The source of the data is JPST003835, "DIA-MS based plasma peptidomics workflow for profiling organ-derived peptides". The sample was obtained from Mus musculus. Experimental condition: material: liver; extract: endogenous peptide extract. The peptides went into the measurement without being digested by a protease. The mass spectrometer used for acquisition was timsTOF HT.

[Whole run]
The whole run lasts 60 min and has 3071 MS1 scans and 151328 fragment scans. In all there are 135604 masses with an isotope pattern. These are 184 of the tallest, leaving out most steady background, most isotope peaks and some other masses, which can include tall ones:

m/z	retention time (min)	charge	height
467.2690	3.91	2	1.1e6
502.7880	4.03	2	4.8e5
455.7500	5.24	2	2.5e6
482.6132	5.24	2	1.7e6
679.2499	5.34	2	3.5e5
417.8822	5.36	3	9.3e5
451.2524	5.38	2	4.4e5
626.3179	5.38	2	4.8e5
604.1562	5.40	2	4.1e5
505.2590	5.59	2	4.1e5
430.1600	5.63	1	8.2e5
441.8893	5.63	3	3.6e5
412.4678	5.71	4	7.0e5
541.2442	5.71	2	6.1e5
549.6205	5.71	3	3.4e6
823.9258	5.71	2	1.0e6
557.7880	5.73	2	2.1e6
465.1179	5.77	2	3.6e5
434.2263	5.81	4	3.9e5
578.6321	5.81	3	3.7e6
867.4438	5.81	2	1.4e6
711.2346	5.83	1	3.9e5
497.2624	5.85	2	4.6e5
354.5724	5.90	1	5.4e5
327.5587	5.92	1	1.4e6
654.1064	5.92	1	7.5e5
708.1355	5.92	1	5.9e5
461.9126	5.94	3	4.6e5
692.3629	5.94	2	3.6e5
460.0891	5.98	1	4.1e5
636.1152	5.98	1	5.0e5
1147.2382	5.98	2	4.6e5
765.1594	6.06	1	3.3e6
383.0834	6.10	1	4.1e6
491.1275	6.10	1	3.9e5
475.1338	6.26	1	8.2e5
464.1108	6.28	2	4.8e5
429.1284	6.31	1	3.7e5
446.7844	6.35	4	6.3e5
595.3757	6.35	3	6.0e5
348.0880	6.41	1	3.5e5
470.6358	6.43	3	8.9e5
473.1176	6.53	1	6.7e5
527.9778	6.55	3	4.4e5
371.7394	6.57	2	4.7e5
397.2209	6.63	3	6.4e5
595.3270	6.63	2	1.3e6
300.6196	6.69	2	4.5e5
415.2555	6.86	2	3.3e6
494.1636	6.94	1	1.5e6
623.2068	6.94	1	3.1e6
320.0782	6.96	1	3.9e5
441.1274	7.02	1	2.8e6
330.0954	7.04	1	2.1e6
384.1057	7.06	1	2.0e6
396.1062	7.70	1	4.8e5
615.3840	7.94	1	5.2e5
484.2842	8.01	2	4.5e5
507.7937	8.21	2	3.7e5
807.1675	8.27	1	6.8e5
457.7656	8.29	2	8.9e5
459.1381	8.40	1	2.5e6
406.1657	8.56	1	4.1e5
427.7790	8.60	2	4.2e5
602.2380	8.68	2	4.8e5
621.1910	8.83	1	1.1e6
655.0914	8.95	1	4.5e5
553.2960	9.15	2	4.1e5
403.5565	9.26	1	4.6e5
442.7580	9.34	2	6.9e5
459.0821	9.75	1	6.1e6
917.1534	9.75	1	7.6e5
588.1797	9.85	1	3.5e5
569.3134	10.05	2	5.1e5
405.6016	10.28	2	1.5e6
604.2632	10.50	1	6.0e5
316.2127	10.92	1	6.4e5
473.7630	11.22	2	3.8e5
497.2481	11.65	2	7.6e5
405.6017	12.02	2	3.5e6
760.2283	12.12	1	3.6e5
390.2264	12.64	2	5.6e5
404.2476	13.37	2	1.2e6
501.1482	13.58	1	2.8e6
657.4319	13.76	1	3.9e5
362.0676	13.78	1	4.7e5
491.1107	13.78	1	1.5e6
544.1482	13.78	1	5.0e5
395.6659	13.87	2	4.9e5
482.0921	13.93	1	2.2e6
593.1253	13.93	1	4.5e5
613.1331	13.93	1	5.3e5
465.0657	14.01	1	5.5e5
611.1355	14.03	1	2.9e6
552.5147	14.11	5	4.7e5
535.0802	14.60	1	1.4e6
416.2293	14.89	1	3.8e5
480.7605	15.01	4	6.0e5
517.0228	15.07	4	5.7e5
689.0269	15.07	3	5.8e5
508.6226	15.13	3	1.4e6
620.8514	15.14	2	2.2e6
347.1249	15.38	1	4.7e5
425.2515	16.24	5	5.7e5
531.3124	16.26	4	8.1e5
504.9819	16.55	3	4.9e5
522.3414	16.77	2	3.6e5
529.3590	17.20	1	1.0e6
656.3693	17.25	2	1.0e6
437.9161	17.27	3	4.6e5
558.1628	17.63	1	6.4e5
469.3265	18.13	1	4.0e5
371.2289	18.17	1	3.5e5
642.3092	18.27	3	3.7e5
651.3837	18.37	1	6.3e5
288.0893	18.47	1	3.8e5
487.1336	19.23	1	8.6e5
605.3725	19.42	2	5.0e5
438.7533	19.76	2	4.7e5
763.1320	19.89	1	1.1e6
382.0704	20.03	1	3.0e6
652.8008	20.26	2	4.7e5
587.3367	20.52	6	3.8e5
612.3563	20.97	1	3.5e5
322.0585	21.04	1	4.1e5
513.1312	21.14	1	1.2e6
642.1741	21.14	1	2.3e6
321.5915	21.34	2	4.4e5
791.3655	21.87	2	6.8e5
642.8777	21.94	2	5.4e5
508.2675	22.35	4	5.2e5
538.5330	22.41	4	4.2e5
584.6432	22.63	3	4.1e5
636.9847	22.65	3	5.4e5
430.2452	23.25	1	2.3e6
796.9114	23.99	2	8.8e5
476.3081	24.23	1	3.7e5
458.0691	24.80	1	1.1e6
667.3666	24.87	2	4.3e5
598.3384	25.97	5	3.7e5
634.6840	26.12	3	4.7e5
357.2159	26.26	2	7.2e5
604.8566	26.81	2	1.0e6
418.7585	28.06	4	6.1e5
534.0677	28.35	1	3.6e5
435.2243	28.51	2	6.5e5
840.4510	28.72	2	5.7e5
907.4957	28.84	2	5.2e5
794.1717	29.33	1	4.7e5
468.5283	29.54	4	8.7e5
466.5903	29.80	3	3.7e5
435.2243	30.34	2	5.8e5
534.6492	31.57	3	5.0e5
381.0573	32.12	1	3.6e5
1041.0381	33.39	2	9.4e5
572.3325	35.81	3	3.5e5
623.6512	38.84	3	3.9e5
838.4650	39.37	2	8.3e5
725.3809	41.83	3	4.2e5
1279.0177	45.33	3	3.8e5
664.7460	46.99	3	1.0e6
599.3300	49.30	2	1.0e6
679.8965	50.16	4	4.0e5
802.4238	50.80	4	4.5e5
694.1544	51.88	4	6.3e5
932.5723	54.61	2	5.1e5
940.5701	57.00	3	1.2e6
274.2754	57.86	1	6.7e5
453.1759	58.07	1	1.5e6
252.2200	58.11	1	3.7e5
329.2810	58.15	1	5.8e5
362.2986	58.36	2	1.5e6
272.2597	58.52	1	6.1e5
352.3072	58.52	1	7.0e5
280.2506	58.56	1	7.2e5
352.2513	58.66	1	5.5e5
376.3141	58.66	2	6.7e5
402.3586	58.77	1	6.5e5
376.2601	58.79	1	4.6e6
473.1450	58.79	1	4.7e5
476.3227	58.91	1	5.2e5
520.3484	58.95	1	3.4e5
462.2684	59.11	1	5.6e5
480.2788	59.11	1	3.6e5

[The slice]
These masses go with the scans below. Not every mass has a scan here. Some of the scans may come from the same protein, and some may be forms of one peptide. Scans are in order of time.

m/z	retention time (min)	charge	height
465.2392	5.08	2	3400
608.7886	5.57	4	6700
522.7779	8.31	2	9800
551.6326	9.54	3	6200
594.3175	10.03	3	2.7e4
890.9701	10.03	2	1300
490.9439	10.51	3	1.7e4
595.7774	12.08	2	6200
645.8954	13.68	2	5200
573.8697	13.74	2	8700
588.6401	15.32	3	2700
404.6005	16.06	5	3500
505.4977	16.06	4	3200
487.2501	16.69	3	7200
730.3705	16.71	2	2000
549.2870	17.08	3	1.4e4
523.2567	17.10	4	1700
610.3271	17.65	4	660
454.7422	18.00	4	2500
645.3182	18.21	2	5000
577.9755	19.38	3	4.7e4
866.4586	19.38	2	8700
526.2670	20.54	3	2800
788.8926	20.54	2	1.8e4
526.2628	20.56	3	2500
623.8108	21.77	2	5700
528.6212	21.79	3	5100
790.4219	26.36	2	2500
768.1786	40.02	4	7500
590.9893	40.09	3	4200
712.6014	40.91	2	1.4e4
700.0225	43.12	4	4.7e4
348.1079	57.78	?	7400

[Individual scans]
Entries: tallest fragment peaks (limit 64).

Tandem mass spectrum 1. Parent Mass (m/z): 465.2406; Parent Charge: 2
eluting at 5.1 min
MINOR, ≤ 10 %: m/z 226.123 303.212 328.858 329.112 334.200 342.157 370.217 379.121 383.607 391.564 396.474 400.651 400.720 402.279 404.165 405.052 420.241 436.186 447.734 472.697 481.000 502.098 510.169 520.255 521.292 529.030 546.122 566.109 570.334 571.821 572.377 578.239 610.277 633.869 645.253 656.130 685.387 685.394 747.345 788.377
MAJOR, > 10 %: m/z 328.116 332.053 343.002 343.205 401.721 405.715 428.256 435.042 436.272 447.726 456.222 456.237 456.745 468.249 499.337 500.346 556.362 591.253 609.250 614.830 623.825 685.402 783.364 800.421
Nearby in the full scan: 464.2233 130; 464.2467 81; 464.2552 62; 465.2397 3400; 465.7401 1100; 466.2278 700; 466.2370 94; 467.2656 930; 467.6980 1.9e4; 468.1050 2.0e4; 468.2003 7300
Proposed sequence: EDEGPVRK (0.99)
Protein: Parathymosin (Ptms, Q9D0J8)
Peaks accounted for:
- 303.212: y2+
- 334.200: y6-H2O++
- 343.205: y6++
- 400.720: y7++
- 402.279: y3+
- 456.237: parent-H2O++
- 499.337: y4+
- 556.362: y5+
- 609.250: b6-H2O+
- 685.402: y6+
- 783.364: b7+
- 800.421: y7+

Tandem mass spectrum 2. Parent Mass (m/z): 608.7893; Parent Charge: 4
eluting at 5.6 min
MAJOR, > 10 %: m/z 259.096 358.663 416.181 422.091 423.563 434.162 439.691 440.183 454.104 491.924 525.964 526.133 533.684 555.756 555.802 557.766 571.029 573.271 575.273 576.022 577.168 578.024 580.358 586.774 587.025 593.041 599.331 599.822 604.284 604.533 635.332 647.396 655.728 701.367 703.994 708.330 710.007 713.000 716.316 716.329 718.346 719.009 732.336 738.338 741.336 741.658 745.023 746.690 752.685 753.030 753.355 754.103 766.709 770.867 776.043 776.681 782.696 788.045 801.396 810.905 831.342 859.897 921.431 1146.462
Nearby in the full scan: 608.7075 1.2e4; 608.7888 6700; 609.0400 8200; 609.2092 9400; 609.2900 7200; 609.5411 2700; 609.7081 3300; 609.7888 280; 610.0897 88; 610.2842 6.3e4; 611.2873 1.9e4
Proposed sequence: RTAEEEDEADPKRQKTENGASA (0.90)
Protein: Parathymosin (Ptms, Q9D0J8)
Peaks accounted for:
- 358.663: b6++
- 416.181: b7++
- 604.284: parent-H2O++++
- 604.533: parent-NH3++++
- 635.332: y12-NH3++
- 701.367: y13++
- 710.007: b18+++
- 716.316: b6+
- 752.685: b20+++
- 801.396: y15++
- 831.342: b7+
- 1146.462: b10+

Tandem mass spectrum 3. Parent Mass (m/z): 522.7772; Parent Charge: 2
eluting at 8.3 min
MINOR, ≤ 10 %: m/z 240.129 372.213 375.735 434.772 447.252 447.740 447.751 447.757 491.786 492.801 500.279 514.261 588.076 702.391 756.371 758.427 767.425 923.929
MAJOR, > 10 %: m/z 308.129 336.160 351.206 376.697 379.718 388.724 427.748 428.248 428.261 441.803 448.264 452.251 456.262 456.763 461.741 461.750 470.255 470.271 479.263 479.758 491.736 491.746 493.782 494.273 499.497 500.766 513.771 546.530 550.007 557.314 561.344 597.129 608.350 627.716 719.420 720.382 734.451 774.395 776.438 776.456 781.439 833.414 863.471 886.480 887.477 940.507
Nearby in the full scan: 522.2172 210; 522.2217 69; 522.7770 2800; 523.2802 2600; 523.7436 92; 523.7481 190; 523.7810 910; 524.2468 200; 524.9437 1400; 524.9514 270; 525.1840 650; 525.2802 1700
Proposed sequence: GTLRYKGYS (0.99)
Protein: Alpha-aminoadipic semialdehyde synthase, mitochondrial (Aass, Q99K67)
Peaks accounted for:
- 351.206: b6-H2O++
- 379.718: b7-H2O++
- 388.724: b7++
- 428.261: b4+
- 448.264: int. RYK
- 461.741: b8-NH3++
- 470.255: b8++
- 494.273: y8++
- 513.771: parent-H2O++
- 514.261: parent-NH3++
- 702.391: b6-NH3+
- 719.420: b6+
- 756.371: y6-NH3+
- 758.427: b7-H2O+
- 776.438: b7+
- 886.480: y7+

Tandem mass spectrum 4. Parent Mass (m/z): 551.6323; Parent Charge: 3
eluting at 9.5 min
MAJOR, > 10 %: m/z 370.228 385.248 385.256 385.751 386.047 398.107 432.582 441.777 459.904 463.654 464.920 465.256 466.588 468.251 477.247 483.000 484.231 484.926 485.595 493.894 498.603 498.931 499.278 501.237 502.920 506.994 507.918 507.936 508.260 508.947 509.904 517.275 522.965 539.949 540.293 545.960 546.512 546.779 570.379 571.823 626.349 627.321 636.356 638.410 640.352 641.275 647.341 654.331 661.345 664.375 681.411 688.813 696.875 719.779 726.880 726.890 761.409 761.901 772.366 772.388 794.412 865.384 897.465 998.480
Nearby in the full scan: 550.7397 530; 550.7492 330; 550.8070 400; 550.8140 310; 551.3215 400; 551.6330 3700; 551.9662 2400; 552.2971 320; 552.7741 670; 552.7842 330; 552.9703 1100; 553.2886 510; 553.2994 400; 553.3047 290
Proposed sequence: SLAKKQPQPYHNEL (0.90)
Protein: Carboxylesterase 1F (Ces1f, Q91WU0)
Peaks accounted for:
- 385.256: int. KKQ
- 484.926: y12+++
- 545.960: parent-NH3+++
- 627.321: y10++
- 638.410: b6-H2O+
- 696.875: b12++
- 726.880: y12++
- 772.366: y6+

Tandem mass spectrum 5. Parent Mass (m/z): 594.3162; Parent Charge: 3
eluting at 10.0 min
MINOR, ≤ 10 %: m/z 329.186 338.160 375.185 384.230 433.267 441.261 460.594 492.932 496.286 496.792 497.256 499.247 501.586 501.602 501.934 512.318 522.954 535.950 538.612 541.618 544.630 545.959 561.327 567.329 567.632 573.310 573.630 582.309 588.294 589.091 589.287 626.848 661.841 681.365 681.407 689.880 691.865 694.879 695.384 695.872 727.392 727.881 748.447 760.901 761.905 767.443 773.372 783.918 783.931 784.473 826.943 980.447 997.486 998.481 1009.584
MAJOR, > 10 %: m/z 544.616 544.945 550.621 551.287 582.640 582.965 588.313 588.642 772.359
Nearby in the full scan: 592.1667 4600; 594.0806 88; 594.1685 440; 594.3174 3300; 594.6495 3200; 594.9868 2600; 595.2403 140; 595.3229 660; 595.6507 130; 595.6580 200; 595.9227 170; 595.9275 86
Proposed sequence: QSLAKKQPQPYHNEL (0.99)
Protein: Carboxylesterase 1F (Ces1f, Q91WU0)
Peaks accounted for:
- 329.186: b3+
- 338.160: y5++
- 375.185: y3+
- 384.230: b7-NH3++
- 441.261: b8++
- 496.286: b9-H2O++
- 499.247: y8++
- 588.313: parent-H2O+++
- 588.642: parent-NH3+++
- 626.848: b11-NH3++
- 694.879: b12-H2O++
- 695.384: b12-H2O++ isotope
- 760.901: b13++
- 767.443: b7-NH3+
- 772.359: y6+
- 784.473: b7+
- 826.943: y14++
- 980.447: y8-NH3+
- 997.486: y8+
- 998.481: y8+ isotope
- 1009.584: b9+

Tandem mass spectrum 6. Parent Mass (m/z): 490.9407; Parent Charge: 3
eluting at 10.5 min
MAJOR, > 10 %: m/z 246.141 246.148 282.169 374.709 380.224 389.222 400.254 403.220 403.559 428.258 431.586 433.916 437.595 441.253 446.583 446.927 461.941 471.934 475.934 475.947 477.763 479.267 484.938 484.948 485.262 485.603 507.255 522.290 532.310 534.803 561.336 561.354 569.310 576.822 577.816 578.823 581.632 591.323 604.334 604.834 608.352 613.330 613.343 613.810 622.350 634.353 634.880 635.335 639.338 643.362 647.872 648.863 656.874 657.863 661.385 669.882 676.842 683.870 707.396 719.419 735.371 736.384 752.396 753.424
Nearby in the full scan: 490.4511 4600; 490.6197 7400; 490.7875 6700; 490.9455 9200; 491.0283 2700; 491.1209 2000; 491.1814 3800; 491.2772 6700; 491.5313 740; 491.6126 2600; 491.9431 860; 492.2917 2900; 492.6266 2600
Against scan 3, this peptide measures about 426.26 Da heavier. The peaks in common include that scan's b4+ and b6+. Shifted by that mass, divided by the ion's charge: that scan's y8++ to 707.396 (y12++ here).
Proposed sequence: GTLRYKGYSKALN (0.99)
Protein: Alpha-aminoadipic semialdehyde synthase, mitochondrial (Aass, Q99K67)
Peaks accounted for:
- 246.148: y2+
- 400.254: int. SKAL
- 428.258: b4+
- 471.934: y12+++
- 484.938: parent-H2O+++
- 485.262: parent-NH3+++
- 522.290: y9++
- 532.310: y5+
- 561.354: int. LRYK
- 569.310: b10-NH3++
- 577.816: b10++
- 591.323: b5+
- 604.334: b11-H2O++
- 604.834: b11-NH3++
- 613.343: b11++
- 647.872: y11-H2O++
- 656.874: y11++
- 669.882: b12++
- 707.396: y12++
- 719.419: b6+
- 735.371: y7-NH3+
- 752.396: y7+

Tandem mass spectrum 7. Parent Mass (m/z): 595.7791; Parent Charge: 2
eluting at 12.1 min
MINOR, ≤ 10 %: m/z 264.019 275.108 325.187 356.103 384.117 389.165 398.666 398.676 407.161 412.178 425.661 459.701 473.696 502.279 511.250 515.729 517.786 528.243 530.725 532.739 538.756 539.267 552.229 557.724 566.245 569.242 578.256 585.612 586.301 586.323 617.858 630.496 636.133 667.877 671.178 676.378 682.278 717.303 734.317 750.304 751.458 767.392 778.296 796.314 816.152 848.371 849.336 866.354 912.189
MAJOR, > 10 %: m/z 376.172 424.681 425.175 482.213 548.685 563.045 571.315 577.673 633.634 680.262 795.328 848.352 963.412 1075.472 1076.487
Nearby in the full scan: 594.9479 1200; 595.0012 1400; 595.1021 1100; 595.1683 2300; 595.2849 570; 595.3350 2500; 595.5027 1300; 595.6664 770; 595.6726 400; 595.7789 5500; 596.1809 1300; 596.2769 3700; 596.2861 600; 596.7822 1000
Proposed sequence: GGLPAPEHSDNP (0.95)
Protein: Alpha-aminoadipic semialdehyde synthase, mitochondrial (Aass, Q99K67)
Peaks accounted for:
- 325.187: b4+
- 389.165: y7-H2O++
- 424.681: y8-H2O++
- 425.175: y8-NH3++
- 473.696: y9-NH3++
- 482.213: y9++
- 538.756: y10++
- 569.242: y5+
- 680.262: y6-H2O+
- 778.296: y7-NH3+
- 795.328: y7+
- 848.352: y8-H2O+
- 849.336: y8-NH3+
- 866.354: y8+
- 963.412: y9+
- 1075.472: b11+
- 1076.487: y10+

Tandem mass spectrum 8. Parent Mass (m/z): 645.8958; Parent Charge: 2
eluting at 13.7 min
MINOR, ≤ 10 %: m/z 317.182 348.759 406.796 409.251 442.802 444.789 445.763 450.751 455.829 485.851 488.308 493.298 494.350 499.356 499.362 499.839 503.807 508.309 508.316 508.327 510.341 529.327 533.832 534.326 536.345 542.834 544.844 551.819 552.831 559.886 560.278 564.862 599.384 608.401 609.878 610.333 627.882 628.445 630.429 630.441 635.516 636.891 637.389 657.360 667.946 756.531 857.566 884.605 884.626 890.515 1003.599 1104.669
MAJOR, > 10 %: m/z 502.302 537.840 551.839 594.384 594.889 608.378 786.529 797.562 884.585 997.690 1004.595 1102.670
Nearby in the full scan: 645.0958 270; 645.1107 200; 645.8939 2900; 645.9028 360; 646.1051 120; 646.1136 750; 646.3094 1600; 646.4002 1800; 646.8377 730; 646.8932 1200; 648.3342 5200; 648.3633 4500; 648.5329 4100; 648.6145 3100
Proposed sequence: SMSTKKKVLVLG (0.99)
Protein: Alpha-aminoadipic semialdehyde synthase, mitochondrial (Aass, Q99K67)
Peaks accounted for:
- 317.182: int. STK
- 445.763: b8++
- 493.298: b9-H2O++
- 502.302: b9++
- 542.834: b10-H2O++
- 551.839: b10++
- 599.384: b11-H2O++
- 608.378: b11++
- 628.445: y6+
- 636.891: parent-H2O++
- 637.389: parent-NH3++
- 756.531: y7+
- 884.626: y8+
- 890.515: b8+
- 1003.599: b9+
- 1102.670: b10+

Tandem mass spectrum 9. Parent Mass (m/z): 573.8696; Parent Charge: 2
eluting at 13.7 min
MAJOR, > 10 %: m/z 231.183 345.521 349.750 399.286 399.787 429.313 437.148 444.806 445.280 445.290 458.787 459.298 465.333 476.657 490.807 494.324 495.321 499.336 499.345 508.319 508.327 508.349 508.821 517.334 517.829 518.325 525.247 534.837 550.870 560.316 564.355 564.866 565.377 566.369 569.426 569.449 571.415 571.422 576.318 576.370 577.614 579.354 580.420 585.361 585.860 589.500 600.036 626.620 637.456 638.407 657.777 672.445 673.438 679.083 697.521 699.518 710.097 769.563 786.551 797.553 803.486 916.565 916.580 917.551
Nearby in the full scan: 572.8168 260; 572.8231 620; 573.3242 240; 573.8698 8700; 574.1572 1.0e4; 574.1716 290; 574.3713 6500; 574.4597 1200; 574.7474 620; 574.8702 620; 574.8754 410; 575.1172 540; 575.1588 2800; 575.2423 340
Proposed sequence: MSTKKKVLVL (0.99)
Protein: Alpha-aminoadipic semialdehyde synthase, mitochondrial (Aass, Q99K67)
Peaks accounted for:
- 458.787: b8++
- 499.345: y9-H2O++
- 508.319: b9++
- 508.349: y9++
- 564.866: parent-H2O++
- 571.415: y5+
- 576.318: b5+
- 699.518: y6+
- 803.486: b7+
- 916.565: b8+

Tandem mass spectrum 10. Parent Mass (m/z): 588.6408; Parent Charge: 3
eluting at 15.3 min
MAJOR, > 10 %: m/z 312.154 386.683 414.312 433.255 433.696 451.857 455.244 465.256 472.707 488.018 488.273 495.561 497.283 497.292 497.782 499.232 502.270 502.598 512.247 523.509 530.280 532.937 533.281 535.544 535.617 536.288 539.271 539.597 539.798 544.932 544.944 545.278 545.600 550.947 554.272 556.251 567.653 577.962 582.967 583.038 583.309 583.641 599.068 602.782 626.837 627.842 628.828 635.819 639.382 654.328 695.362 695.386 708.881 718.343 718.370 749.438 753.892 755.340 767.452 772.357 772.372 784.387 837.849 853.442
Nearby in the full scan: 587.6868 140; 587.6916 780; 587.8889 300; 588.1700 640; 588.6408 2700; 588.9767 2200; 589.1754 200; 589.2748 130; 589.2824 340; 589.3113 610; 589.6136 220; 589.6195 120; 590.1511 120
Compared with scan 5, this peptide measures about 17.03 Da lighter. Shared peaks include that scan's y6+. Shifted by that mass: scan 5's b3+ to 312.154, b7+ to 767.452.
Proposed sequence: [-17.0265]-QSLAKKQPQPYHNEL (0.90)
Protein: Carboxylesterase 1F (Ces1f, Q91WU0)
Peaks accounted for:
- 312.154: b3+
- 386.683: y6++
- 488.273: b9-NH3++
- 499.232: y8++
- 512.247: y4+
- 554.272: y9-H2O++
- 582.967: parent-NH3+++
- 626.837: b11++
- 639.382: b6+
- 695.362: b12++
- 718.370: y12-NH3++
- 749.438: b7-H2O+
- 755.340: y6-NH3+
- 767.452: b7+
- 772.357: y6+

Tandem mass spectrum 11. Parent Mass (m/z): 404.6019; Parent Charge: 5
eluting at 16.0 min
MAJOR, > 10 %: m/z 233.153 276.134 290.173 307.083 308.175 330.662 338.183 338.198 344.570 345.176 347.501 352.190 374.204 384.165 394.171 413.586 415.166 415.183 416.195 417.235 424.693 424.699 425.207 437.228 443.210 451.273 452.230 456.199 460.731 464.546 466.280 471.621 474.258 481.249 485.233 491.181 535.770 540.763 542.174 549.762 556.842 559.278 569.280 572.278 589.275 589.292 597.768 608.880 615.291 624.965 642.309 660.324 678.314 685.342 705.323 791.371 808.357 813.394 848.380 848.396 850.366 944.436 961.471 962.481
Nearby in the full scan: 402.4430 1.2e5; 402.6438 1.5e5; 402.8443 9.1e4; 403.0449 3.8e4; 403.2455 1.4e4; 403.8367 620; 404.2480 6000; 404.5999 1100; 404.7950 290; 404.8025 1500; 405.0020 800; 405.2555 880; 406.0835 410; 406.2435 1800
Proposed sequence: LGHHTPFMHLGMAHNYR (0.99)
Protein: Alpha-aminoadipic semialdehyde synthase, mitochondrial (Aass, Q99K67)
Peaks accounted for:
- 308.175: b3+
- 330.662: y5++
- 338.183: y2+
- 424.693: y7++
- 452.230: y3+
- 549.762: y9++
- 589.292: y4+
- 615.291: y10++
- 660.324: y5+
- 791.371: y6+
- 848.380: y7+
- 944.436: y8-NH3+
- 961.471: y8+
- 962.481: y8+ isotope

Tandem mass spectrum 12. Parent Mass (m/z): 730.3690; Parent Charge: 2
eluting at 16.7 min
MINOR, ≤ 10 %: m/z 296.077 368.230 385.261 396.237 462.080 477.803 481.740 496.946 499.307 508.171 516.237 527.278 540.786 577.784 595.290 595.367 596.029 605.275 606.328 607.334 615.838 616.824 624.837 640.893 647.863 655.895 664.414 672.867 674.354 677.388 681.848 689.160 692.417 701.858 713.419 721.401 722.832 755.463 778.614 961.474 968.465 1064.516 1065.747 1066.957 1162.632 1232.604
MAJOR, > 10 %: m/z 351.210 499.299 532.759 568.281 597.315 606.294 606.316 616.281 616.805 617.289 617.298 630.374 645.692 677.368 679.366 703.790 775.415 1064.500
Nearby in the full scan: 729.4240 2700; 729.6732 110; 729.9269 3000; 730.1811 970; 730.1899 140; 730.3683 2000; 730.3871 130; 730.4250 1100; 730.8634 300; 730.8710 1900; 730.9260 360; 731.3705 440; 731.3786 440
Compared with scan 7, this peptide measures about 269.18 Da heavier. Moved by the same mass, divided by the ion's charge: that scan's y7+ to 1064.516 (y9+ here), y9+ to 1232.604 (y11+ here), y9++ to 616.805 (y11++ here).
Proposed sequence: GGLPAPEHSDNPLR (0.90)
Protein: Alpha-aminoadipic semialdehyde synthase, mitochondrial (Aass, Q99K67)
Peaks accounted for:
- 368.230: y3-NH3+
- 385.261: y3+
- 499.299: y4+
- 532.759: y9++
- 568.281: y10++
- 616.805: y11++
- 701.858: y13++
- 1064.516: y9+
- 1232.604: y11+

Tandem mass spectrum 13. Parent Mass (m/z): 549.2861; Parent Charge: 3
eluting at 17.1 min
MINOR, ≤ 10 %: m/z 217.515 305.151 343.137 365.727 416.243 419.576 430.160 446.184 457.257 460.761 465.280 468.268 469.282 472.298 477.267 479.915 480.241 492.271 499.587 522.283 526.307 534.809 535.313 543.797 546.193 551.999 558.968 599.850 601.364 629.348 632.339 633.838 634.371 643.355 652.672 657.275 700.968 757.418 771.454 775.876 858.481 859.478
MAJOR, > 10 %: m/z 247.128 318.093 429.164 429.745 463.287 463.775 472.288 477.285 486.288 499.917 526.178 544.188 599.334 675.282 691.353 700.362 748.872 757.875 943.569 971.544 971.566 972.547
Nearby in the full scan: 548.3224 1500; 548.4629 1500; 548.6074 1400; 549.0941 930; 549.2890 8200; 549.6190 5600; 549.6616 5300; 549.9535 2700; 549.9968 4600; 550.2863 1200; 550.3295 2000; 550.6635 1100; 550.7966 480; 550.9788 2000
Proposed sequence: SLRKNSATIPESDDL (0.99)
Protein: Histidine ammonia-lyase (Hal, P35492)
Peaks accounted for:
- 247.128: y2+
- 318.093: int. SDD
- 429.164: int. PESD
- 429.745: b8++
- 477.285: b9-H2O++
- 486.288: b9++
- 526.307: b10-NH3++
- 534.809: b10++
- 544.188: int. PESDD
- 599.334: b11++
- 633.838: b12-H2O++
- 657.275: y6-H2O+
- 675.282: y6+
- 691.353: b13-H2O++
- 700.362: b13++
- 748.872: b14-H2O++
- 757.418: b7+
- 757.875: b14++
- 858.481: b8+
- 943.569: a9+
- 971.566: b9+

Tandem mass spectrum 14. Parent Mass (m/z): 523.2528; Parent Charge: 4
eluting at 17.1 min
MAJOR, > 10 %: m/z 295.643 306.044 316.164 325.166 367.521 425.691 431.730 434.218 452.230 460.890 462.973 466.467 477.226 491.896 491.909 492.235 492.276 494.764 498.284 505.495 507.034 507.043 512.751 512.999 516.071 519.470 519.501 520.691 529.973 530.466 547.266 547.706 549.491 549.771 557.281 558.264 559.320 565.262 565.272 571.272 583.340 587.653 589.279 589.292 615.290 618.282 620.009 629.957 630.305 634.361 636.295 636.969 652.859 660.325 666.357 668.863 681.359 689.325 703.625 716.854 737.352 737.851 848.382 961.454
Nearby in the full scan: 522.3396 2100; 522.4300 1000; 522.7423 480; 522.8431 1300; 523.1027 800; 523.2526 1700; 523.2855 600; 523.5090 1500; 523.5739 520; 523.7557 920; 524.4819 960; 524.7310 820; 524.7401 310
Compared with scan 11, the neutral mass is about 71.01 Da heavier. The peaks in common include scan 11's y3+, y4+, y5+, y7+, y8+, y9++ and y10++.
Proposed sequence: ALGHHTPFMHLGMAHNYR (0.99)
Protein: Alpha-aminoadipic semialdehyde synthase, mitochondrial (Aass, Q99K67)
Peaks accounted for:
- 434.218: y3-H2O+
- 452.230: y3+
- 462.973: y15++++
- 477.226: y16++++
- 491.896: y12+++
- 492.235: y12+++ isotope
- 505.495: y17++++
- 549.771: y9++
- 565.272: b10++
- 571.272: y14+++
- 589.279: y4+
- 615.290: y10++
- 660.325: y5+
- 737.352: y12++
- 848.382: y7+
- 961.454: y8+

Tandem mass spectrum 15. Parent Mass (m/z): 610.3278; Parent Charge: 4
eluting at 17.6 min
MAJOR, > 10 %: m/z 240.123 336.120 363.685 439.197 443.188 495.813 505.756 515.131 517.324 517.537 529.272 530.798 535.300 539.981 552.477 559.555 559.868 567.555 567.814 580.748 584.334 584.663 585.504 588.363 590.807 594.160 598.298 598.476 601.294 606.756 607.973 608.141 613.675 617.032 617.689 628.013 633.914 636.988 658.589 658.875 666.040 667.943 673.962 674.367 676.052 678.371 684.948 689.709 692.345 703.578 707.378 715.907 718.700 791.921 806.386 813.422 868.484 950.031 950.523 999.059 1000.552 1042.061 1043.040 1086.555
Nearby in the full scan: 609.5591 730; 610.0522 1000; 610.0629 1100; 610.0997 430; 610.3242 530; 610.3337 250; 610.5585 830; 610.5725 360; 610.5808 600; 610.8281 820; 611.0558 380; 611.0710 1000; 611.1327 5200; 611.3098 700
Proposed sequence: GNPSSPPVVDTAHGKVLGKHVNVE (0.60) / other (0.40)
Protein: Carboxylesterase 1F (Ces1f, Q91WU0), if the peptide is right
Peaks accounted for:
- 443.188: b5+
- 535.300: y15+++
- 658.875: y12++
- 666.040: y19+++
- 707.378: y6-H2O+
- 950.031: y18++
- 1042.061: y20++

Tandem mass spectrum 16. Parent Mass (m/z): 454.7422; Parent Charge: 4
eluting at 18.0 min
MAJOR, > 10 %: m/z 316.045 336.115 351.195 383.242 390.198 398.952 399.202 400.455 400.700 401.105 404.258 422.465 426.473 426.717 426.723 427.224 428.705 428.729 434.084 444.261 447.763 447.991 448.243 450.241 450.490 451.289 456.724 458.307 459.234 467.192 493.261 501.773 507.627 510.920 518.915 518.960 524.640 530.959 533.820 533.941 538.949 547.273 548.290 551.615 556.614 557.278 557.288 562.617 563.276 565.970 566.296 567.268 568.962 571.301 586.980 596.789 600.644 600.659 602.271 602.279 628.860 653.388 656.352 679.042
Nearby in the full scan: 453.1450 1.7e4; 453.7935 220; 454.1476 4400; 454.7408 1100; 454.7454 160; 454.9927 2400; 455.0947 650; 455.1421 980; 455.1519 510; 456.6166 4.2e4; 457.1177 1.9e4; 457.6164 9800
Proposed sequence: no reliable match

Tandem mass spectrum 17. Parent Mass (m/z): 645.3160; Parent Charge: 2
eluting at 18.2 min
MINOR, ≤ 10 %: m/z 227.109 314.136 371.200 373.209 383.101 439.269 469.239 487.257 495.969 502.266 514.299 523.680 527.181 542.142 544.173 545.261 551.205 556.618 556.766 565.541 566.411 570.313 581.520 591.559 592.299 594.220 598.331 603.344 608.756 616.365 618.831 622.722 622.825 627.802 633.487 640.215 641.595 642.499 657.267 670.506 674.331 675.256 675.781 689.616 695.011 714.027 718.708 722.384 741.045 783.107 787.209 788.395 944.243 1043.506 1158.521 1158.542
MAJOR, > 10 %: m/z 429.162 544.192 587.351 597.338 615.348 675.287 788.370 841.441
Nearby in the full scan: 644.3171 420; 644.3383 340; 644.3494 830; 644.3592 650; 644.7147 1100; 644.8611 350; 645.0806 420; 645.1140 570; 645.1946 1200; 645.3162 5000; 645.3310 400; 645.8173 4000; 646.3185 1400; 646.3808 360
Compared with scan 13, this peptide measures about 356.22 Da lighter. The peaks in common include scan 13's y6+. Moved by the same mass: that scan's b8+ to 502.266 (b5+ here), b9+ to 615.348 (b6+ here).
Proposed sequence: KNSATIPESDDL (0.90)
Protein: Histidine ammonia-lyase (Hal, P35492)
Peaks accounted for:
- 314.136: int. PES
- 373.209: int. SATI
- 429.162: int. PESD
- 502.266: b5+
- 544.192: int. PESDD
- 587.351: a6+
- 597.338: b6-H2O+
- 598.331: b6-NH3+
- 615.348: b6+
- 657.267: y6-H2O+
- 675.287: y6+
- 788.370: y7+
- 841.441: b8+
- 1043.506: b10+
- 1158.521: b11+

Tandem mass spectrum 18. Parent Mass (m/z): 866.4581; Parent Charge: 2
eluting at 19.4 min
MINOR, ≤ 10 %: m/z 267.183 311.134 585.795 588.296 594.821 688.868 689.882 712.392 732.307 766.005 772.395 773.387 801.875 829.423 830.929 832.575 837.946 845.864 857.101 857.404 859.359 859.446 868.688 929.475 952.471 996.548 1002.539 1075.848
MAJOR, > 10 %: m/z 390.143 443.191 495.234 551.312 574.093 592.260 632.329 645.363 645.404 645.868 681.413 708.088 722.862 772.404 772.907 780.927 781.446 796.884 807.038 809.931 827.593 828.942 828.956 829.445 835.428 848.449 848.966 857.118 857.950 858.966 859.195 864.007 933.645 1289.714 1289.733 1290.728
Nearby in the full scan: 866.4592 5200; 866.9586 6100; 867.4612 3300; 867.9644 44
Proposed sequence: GNPSSPPVVDTAHGKVLG (0.99)
Protein: Carboxylesterase 1F (Ces1f, Q91WU0)
Peaks accounted for:
- 443.191: b5+
- 645.363: y13++
- 681.413: y7+
- 688.868: y14++
- 722.862: b15++
- 772.395: b16++
- 772.404: y16-NH3++
- 780.927: y16++
- 828.942: b17++
- 829.423: y17-NH3++
- 829.445: b17++ isotope
- 835.428: b9+
- 837.946: y17++
- 857.950: parent-NH3++
- 996.548: y10+
- 1289.714: y13+
- 1290.728: y13+ isotope

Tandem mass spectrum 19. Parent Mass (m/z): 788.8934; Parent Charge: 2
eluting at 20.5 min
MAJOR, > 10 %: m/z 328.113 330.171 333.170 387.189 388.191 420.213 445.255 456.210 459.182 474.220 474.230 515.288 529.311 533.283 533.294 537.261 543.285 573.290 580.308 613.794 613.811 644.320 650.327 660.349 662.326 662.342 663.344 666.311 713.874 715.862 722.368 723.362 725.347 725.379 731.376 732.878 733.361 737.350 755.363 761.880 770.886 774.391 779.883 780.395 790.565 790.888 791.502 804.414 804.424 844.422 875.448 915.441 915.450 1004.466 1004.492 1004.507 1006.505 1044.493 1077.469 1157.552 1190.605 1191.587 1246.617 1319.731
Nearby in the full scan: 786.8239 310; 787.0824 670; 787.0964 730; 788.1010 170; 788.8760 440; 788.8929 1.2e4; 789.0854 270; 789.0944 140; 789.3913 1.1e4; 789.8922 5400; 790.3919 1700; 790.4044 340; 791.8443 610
Proposed sequence: [+42.0106]-SEKSVEAAAELSAKD (0.99)
Protein: Parathymosin (Ptms, Q9D0J8)
Peaks accounted for:
- 387.189: b3+
- 420.213: y4+
- 456.210: b4-H2O+
- 474.220: b4+
- 515.288: y5-H2O+
- 533.294: y5+
- 543.285: y11-H2O++
- 573.290: b5+
- 613.794: b12-H2O++
- 644.320: y6-H2O+
- 662.342: y6+
- 715.862: y14-NH3++
- 722.368: b14++
- 733.361: y7+
- 755.363: b7-H2O+
- 779.883: parent-H2O++
- 804.414: y8+
- 875.448: y9+
- 915.441: b9+
- 1004.492: y10+
- 1044.493: b10+
- 1157.552: b11+
- 1190.605: y12+

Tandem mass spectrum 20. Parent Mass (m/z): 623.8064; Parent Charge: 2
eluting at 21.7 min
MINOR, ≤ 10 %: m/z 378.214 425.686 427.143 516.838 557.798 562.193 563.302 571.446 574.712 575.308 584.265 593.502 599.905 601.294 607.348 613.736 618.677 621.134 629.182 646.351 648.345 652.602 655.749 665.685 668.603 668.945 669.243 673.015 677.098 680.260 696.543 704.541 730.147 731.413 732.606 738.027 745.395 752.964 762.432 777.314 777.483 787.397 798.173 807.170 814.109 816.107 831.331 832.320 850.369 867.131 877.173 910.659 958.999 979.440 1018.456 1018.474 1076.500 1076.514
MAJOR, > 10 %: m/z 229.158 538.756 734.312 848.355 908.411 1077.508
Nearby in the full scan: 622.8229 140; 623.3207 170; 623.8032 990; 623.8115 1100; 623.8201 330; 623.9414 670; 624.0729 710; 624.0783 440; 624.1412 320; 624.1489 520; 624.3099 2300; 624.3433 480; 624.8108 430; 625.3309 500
Proposed sequence: GLPAPEHSDNPL (0.90)
Protein: Alpha-aminoadipic semialdehyde synthase, mitochondrial (Aass, Q99K67)
Peaks accounted for:
- 229.158: y2+
- 538.756: y10++
- 680.260: int. PEHSDN
- 908.411: y8+
- 979.440: y9+
- 1018.456: b10+
- 1076.500: y10+

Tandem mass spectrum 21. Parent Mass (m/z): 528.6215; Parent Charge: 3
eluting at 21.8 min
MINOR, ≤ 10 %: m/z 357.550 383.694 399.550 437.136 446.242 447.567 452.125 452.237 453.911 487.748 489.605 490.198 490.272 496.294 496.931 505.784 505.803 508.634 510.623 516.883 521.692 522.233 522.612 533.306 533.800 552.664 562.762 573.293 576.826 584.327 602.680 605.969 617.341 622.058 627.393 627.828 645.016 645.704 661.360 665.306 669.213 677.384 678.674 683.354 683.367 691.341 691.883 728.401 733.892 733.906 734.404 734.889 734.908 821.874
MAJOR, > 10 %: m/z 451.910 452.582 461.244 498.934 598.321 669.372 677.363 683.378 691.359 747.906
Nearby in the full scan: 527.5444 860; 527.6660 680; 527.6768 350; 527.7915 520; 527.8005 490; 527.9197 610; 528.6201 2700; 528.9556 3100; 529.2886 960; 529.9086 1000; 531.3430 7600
Proposed sequence: PRYTVHVRGEWLA (0.99)
Protein: Histidine ammonia-lyase (Hal, P35492)
Peaks accounted for:
- 522.612: parent-H2O+++
- 533.800: b9++
- 598.321: b10++
- 617.341: b5+
- 691.359: b11++
- 734.889: y12-H2O++
- 747.906: b12++

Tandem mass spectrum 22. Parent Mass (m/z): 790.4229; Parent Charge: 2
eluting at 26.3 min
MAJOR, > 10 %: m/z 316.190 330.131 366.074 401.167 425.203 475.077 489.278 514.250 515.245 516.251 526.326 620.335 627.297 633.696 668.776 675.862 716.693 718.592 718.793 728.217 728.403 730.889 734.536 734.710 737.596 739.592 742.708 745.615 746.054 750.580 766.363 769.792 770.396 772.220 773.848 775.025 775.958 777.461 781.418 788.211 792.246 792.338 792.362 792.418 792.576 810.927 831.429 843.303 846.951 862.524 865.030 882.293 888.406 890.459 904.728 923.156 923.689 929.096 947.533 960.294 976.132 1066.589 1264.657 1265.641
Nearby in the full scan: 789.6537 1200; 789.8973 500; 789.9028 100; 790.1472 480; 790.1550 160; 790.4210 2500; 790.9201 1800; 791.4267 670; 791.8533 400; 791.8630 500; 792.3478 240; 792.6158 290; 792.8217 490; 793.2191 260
Proposed sequence: AEEALPGRTEPIPVT (0.90)
Protein: Mitochondrial peptide methionine sulfoxide reductase (Msra, Q9D6Y7)
Peaks accounted for:
- 316.190: y3+
- 330.131: b3+
- 401.167: b4+
- 514.250: b5+
- 526.326: y5+
- 730.889: b14++
- 781.418: parent-H2O++
- 1066.589: y10+
- 1264.657: b12+

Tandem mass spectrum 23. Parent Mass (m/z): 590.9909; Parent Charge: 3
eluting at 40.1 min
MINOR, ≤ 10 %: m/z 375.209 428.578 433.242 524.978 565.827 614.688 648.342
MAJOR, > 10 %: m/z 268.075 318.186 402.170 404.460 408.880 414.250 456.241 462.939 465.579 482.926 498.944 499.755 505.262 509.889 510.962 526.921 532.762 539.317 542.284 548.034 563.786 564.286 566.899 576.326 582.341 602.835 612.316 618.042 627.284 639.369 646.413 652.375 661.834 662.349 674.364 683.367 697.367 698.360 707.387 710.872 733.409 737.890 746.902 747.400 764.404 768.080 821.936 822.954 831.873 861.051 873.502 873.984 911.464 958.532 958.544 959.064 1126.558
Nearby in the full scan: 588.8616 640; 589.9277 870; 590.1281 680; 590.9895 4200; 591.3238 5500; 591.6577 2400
Proposed sequence: KHVNVEGFSQPVAVFL (0.99)
Protein: Carboxylesterase 1F (Ces1f, Q91WU0)
Peaks accounted for:
- 456.241: b8++
- 499.755: b9++
- 563.786: b10++
- 564.286: b10++ isotope
- 612.316: b11++
- 661.834: b12++
- 697.367: b13++
- 707.387: b6+
- 737.890: b14-H2O++
- 746.902: b14++
- 747.400: b14++ isotope
- 764.404: b7+
- 821.936: y15++
- 911.464: b8+
- 1126.558: b10+

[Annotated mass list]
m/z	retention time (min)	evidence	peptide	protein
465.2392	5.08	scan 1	EDEGPVRK	Ptms
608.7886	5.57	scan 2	RTAEEEDEADPKRQKTENGASA	Ptms
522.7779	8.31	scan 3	GTLRYKGYS	Aass
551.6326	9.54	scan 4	SLAKKQPQPYHNEL	Ces1f
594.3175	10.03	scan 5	QSLAKKQPQPYHNEL	Ces1f
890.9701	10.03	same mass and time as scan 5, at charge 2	QSLAKKQPQPYHNEL	Ces1f
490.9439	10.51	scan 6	GTLRYKGYSKALN	Aass
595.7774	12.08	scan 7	GGLPAPEHSDNP	Aass
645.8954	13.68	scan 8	SMSTKKKVLVLG	Aass
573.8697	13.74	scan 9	MSTKKKVLVL	Aass
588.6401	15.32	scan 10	[-17.0265]-QSLAKKQPQPYHNEL	Ces1f
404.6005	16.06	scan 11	LGHHTPFMHLGMAHNYR	Aass
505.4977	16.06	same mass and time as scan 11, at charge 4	LGHHTPFMHLGMAHNYR	Aass
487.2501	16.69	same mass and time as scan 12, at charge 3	GGLPAPEHSDNPLR	Aass
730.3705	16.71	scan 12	GGLPAPEHSDNPLR	Aass
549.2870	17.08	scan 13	SLRKNSATIPESDDL	Hal
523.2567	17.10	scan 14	ALGHHTPFMHLGMAHNYR	Aass
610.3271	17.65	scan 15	GNPSSPPVVDTAHGKVLGKHVNVE (uncertain)	Ces1f, if the peptide is right
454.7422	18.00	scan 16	unknown	-
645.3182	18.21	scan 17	KNSATIPESDDL	Hal
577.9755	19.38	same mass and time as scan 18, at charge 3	GNPSSPPVVDTAHGKVLG	Ces1f
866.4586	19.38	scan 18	GNPSSPPVVDTAHGKVLG	Ces1f
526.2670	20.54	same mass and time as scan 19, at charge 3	[+42.0106]-SEKSVEAAAELSAKD	Ptms
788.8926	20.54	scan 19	[+42.0106]-SEKSVEAAAELSAKD	Ptms
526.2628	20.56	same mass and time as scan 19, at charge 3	[+42.0106]-SEKSVEAAAELSAKD	Ptms
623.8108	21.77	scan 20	GLPAPEHSDNPL	Aass
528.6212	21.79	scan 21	PRYTVHVRGEWLA	Hal
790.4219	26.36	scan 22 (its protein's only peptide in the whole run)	AEEALPGRTEPIPVT	Msra (rests on one peptide)
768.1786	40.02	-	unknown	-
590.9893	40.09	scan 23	KHVNVEGFSQPVAVFL	Ces1f
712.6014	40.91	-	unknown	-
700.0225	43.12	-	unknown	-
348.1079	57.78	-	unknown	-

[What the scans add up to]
- Scans 1, 2 and 19: 3 peptides of Parathymosin (Ptms, Q9D0J8). These scans cover residues 2-16 and 72-101 of its 101 residues.
- Scans 3, 6, 7, 8, 9, 11, 12, 14 and 20: 9 peptides of Alpha-aminoadipic semialdehyde synthase, mitochondrial (Aass, Q99K67). These scans cover residues 172-189, 476-487, 634-647 and 723-735 of its 926 residues.
- Scans 4, 5, 10, 18 and 23: 4 peptides of Carboxylesterase 1F (Ces1f, Q91WU0). These scans cover residues 18-51 and 547-561 of its 561 residues. Scan 15 may belong here too.
- Scans 13, 17 and 21: 3 peptides of Histidine ammonia-lyase (Hal, P35492). These scans cover residues 2-14 and 643-657 of its 657 residues.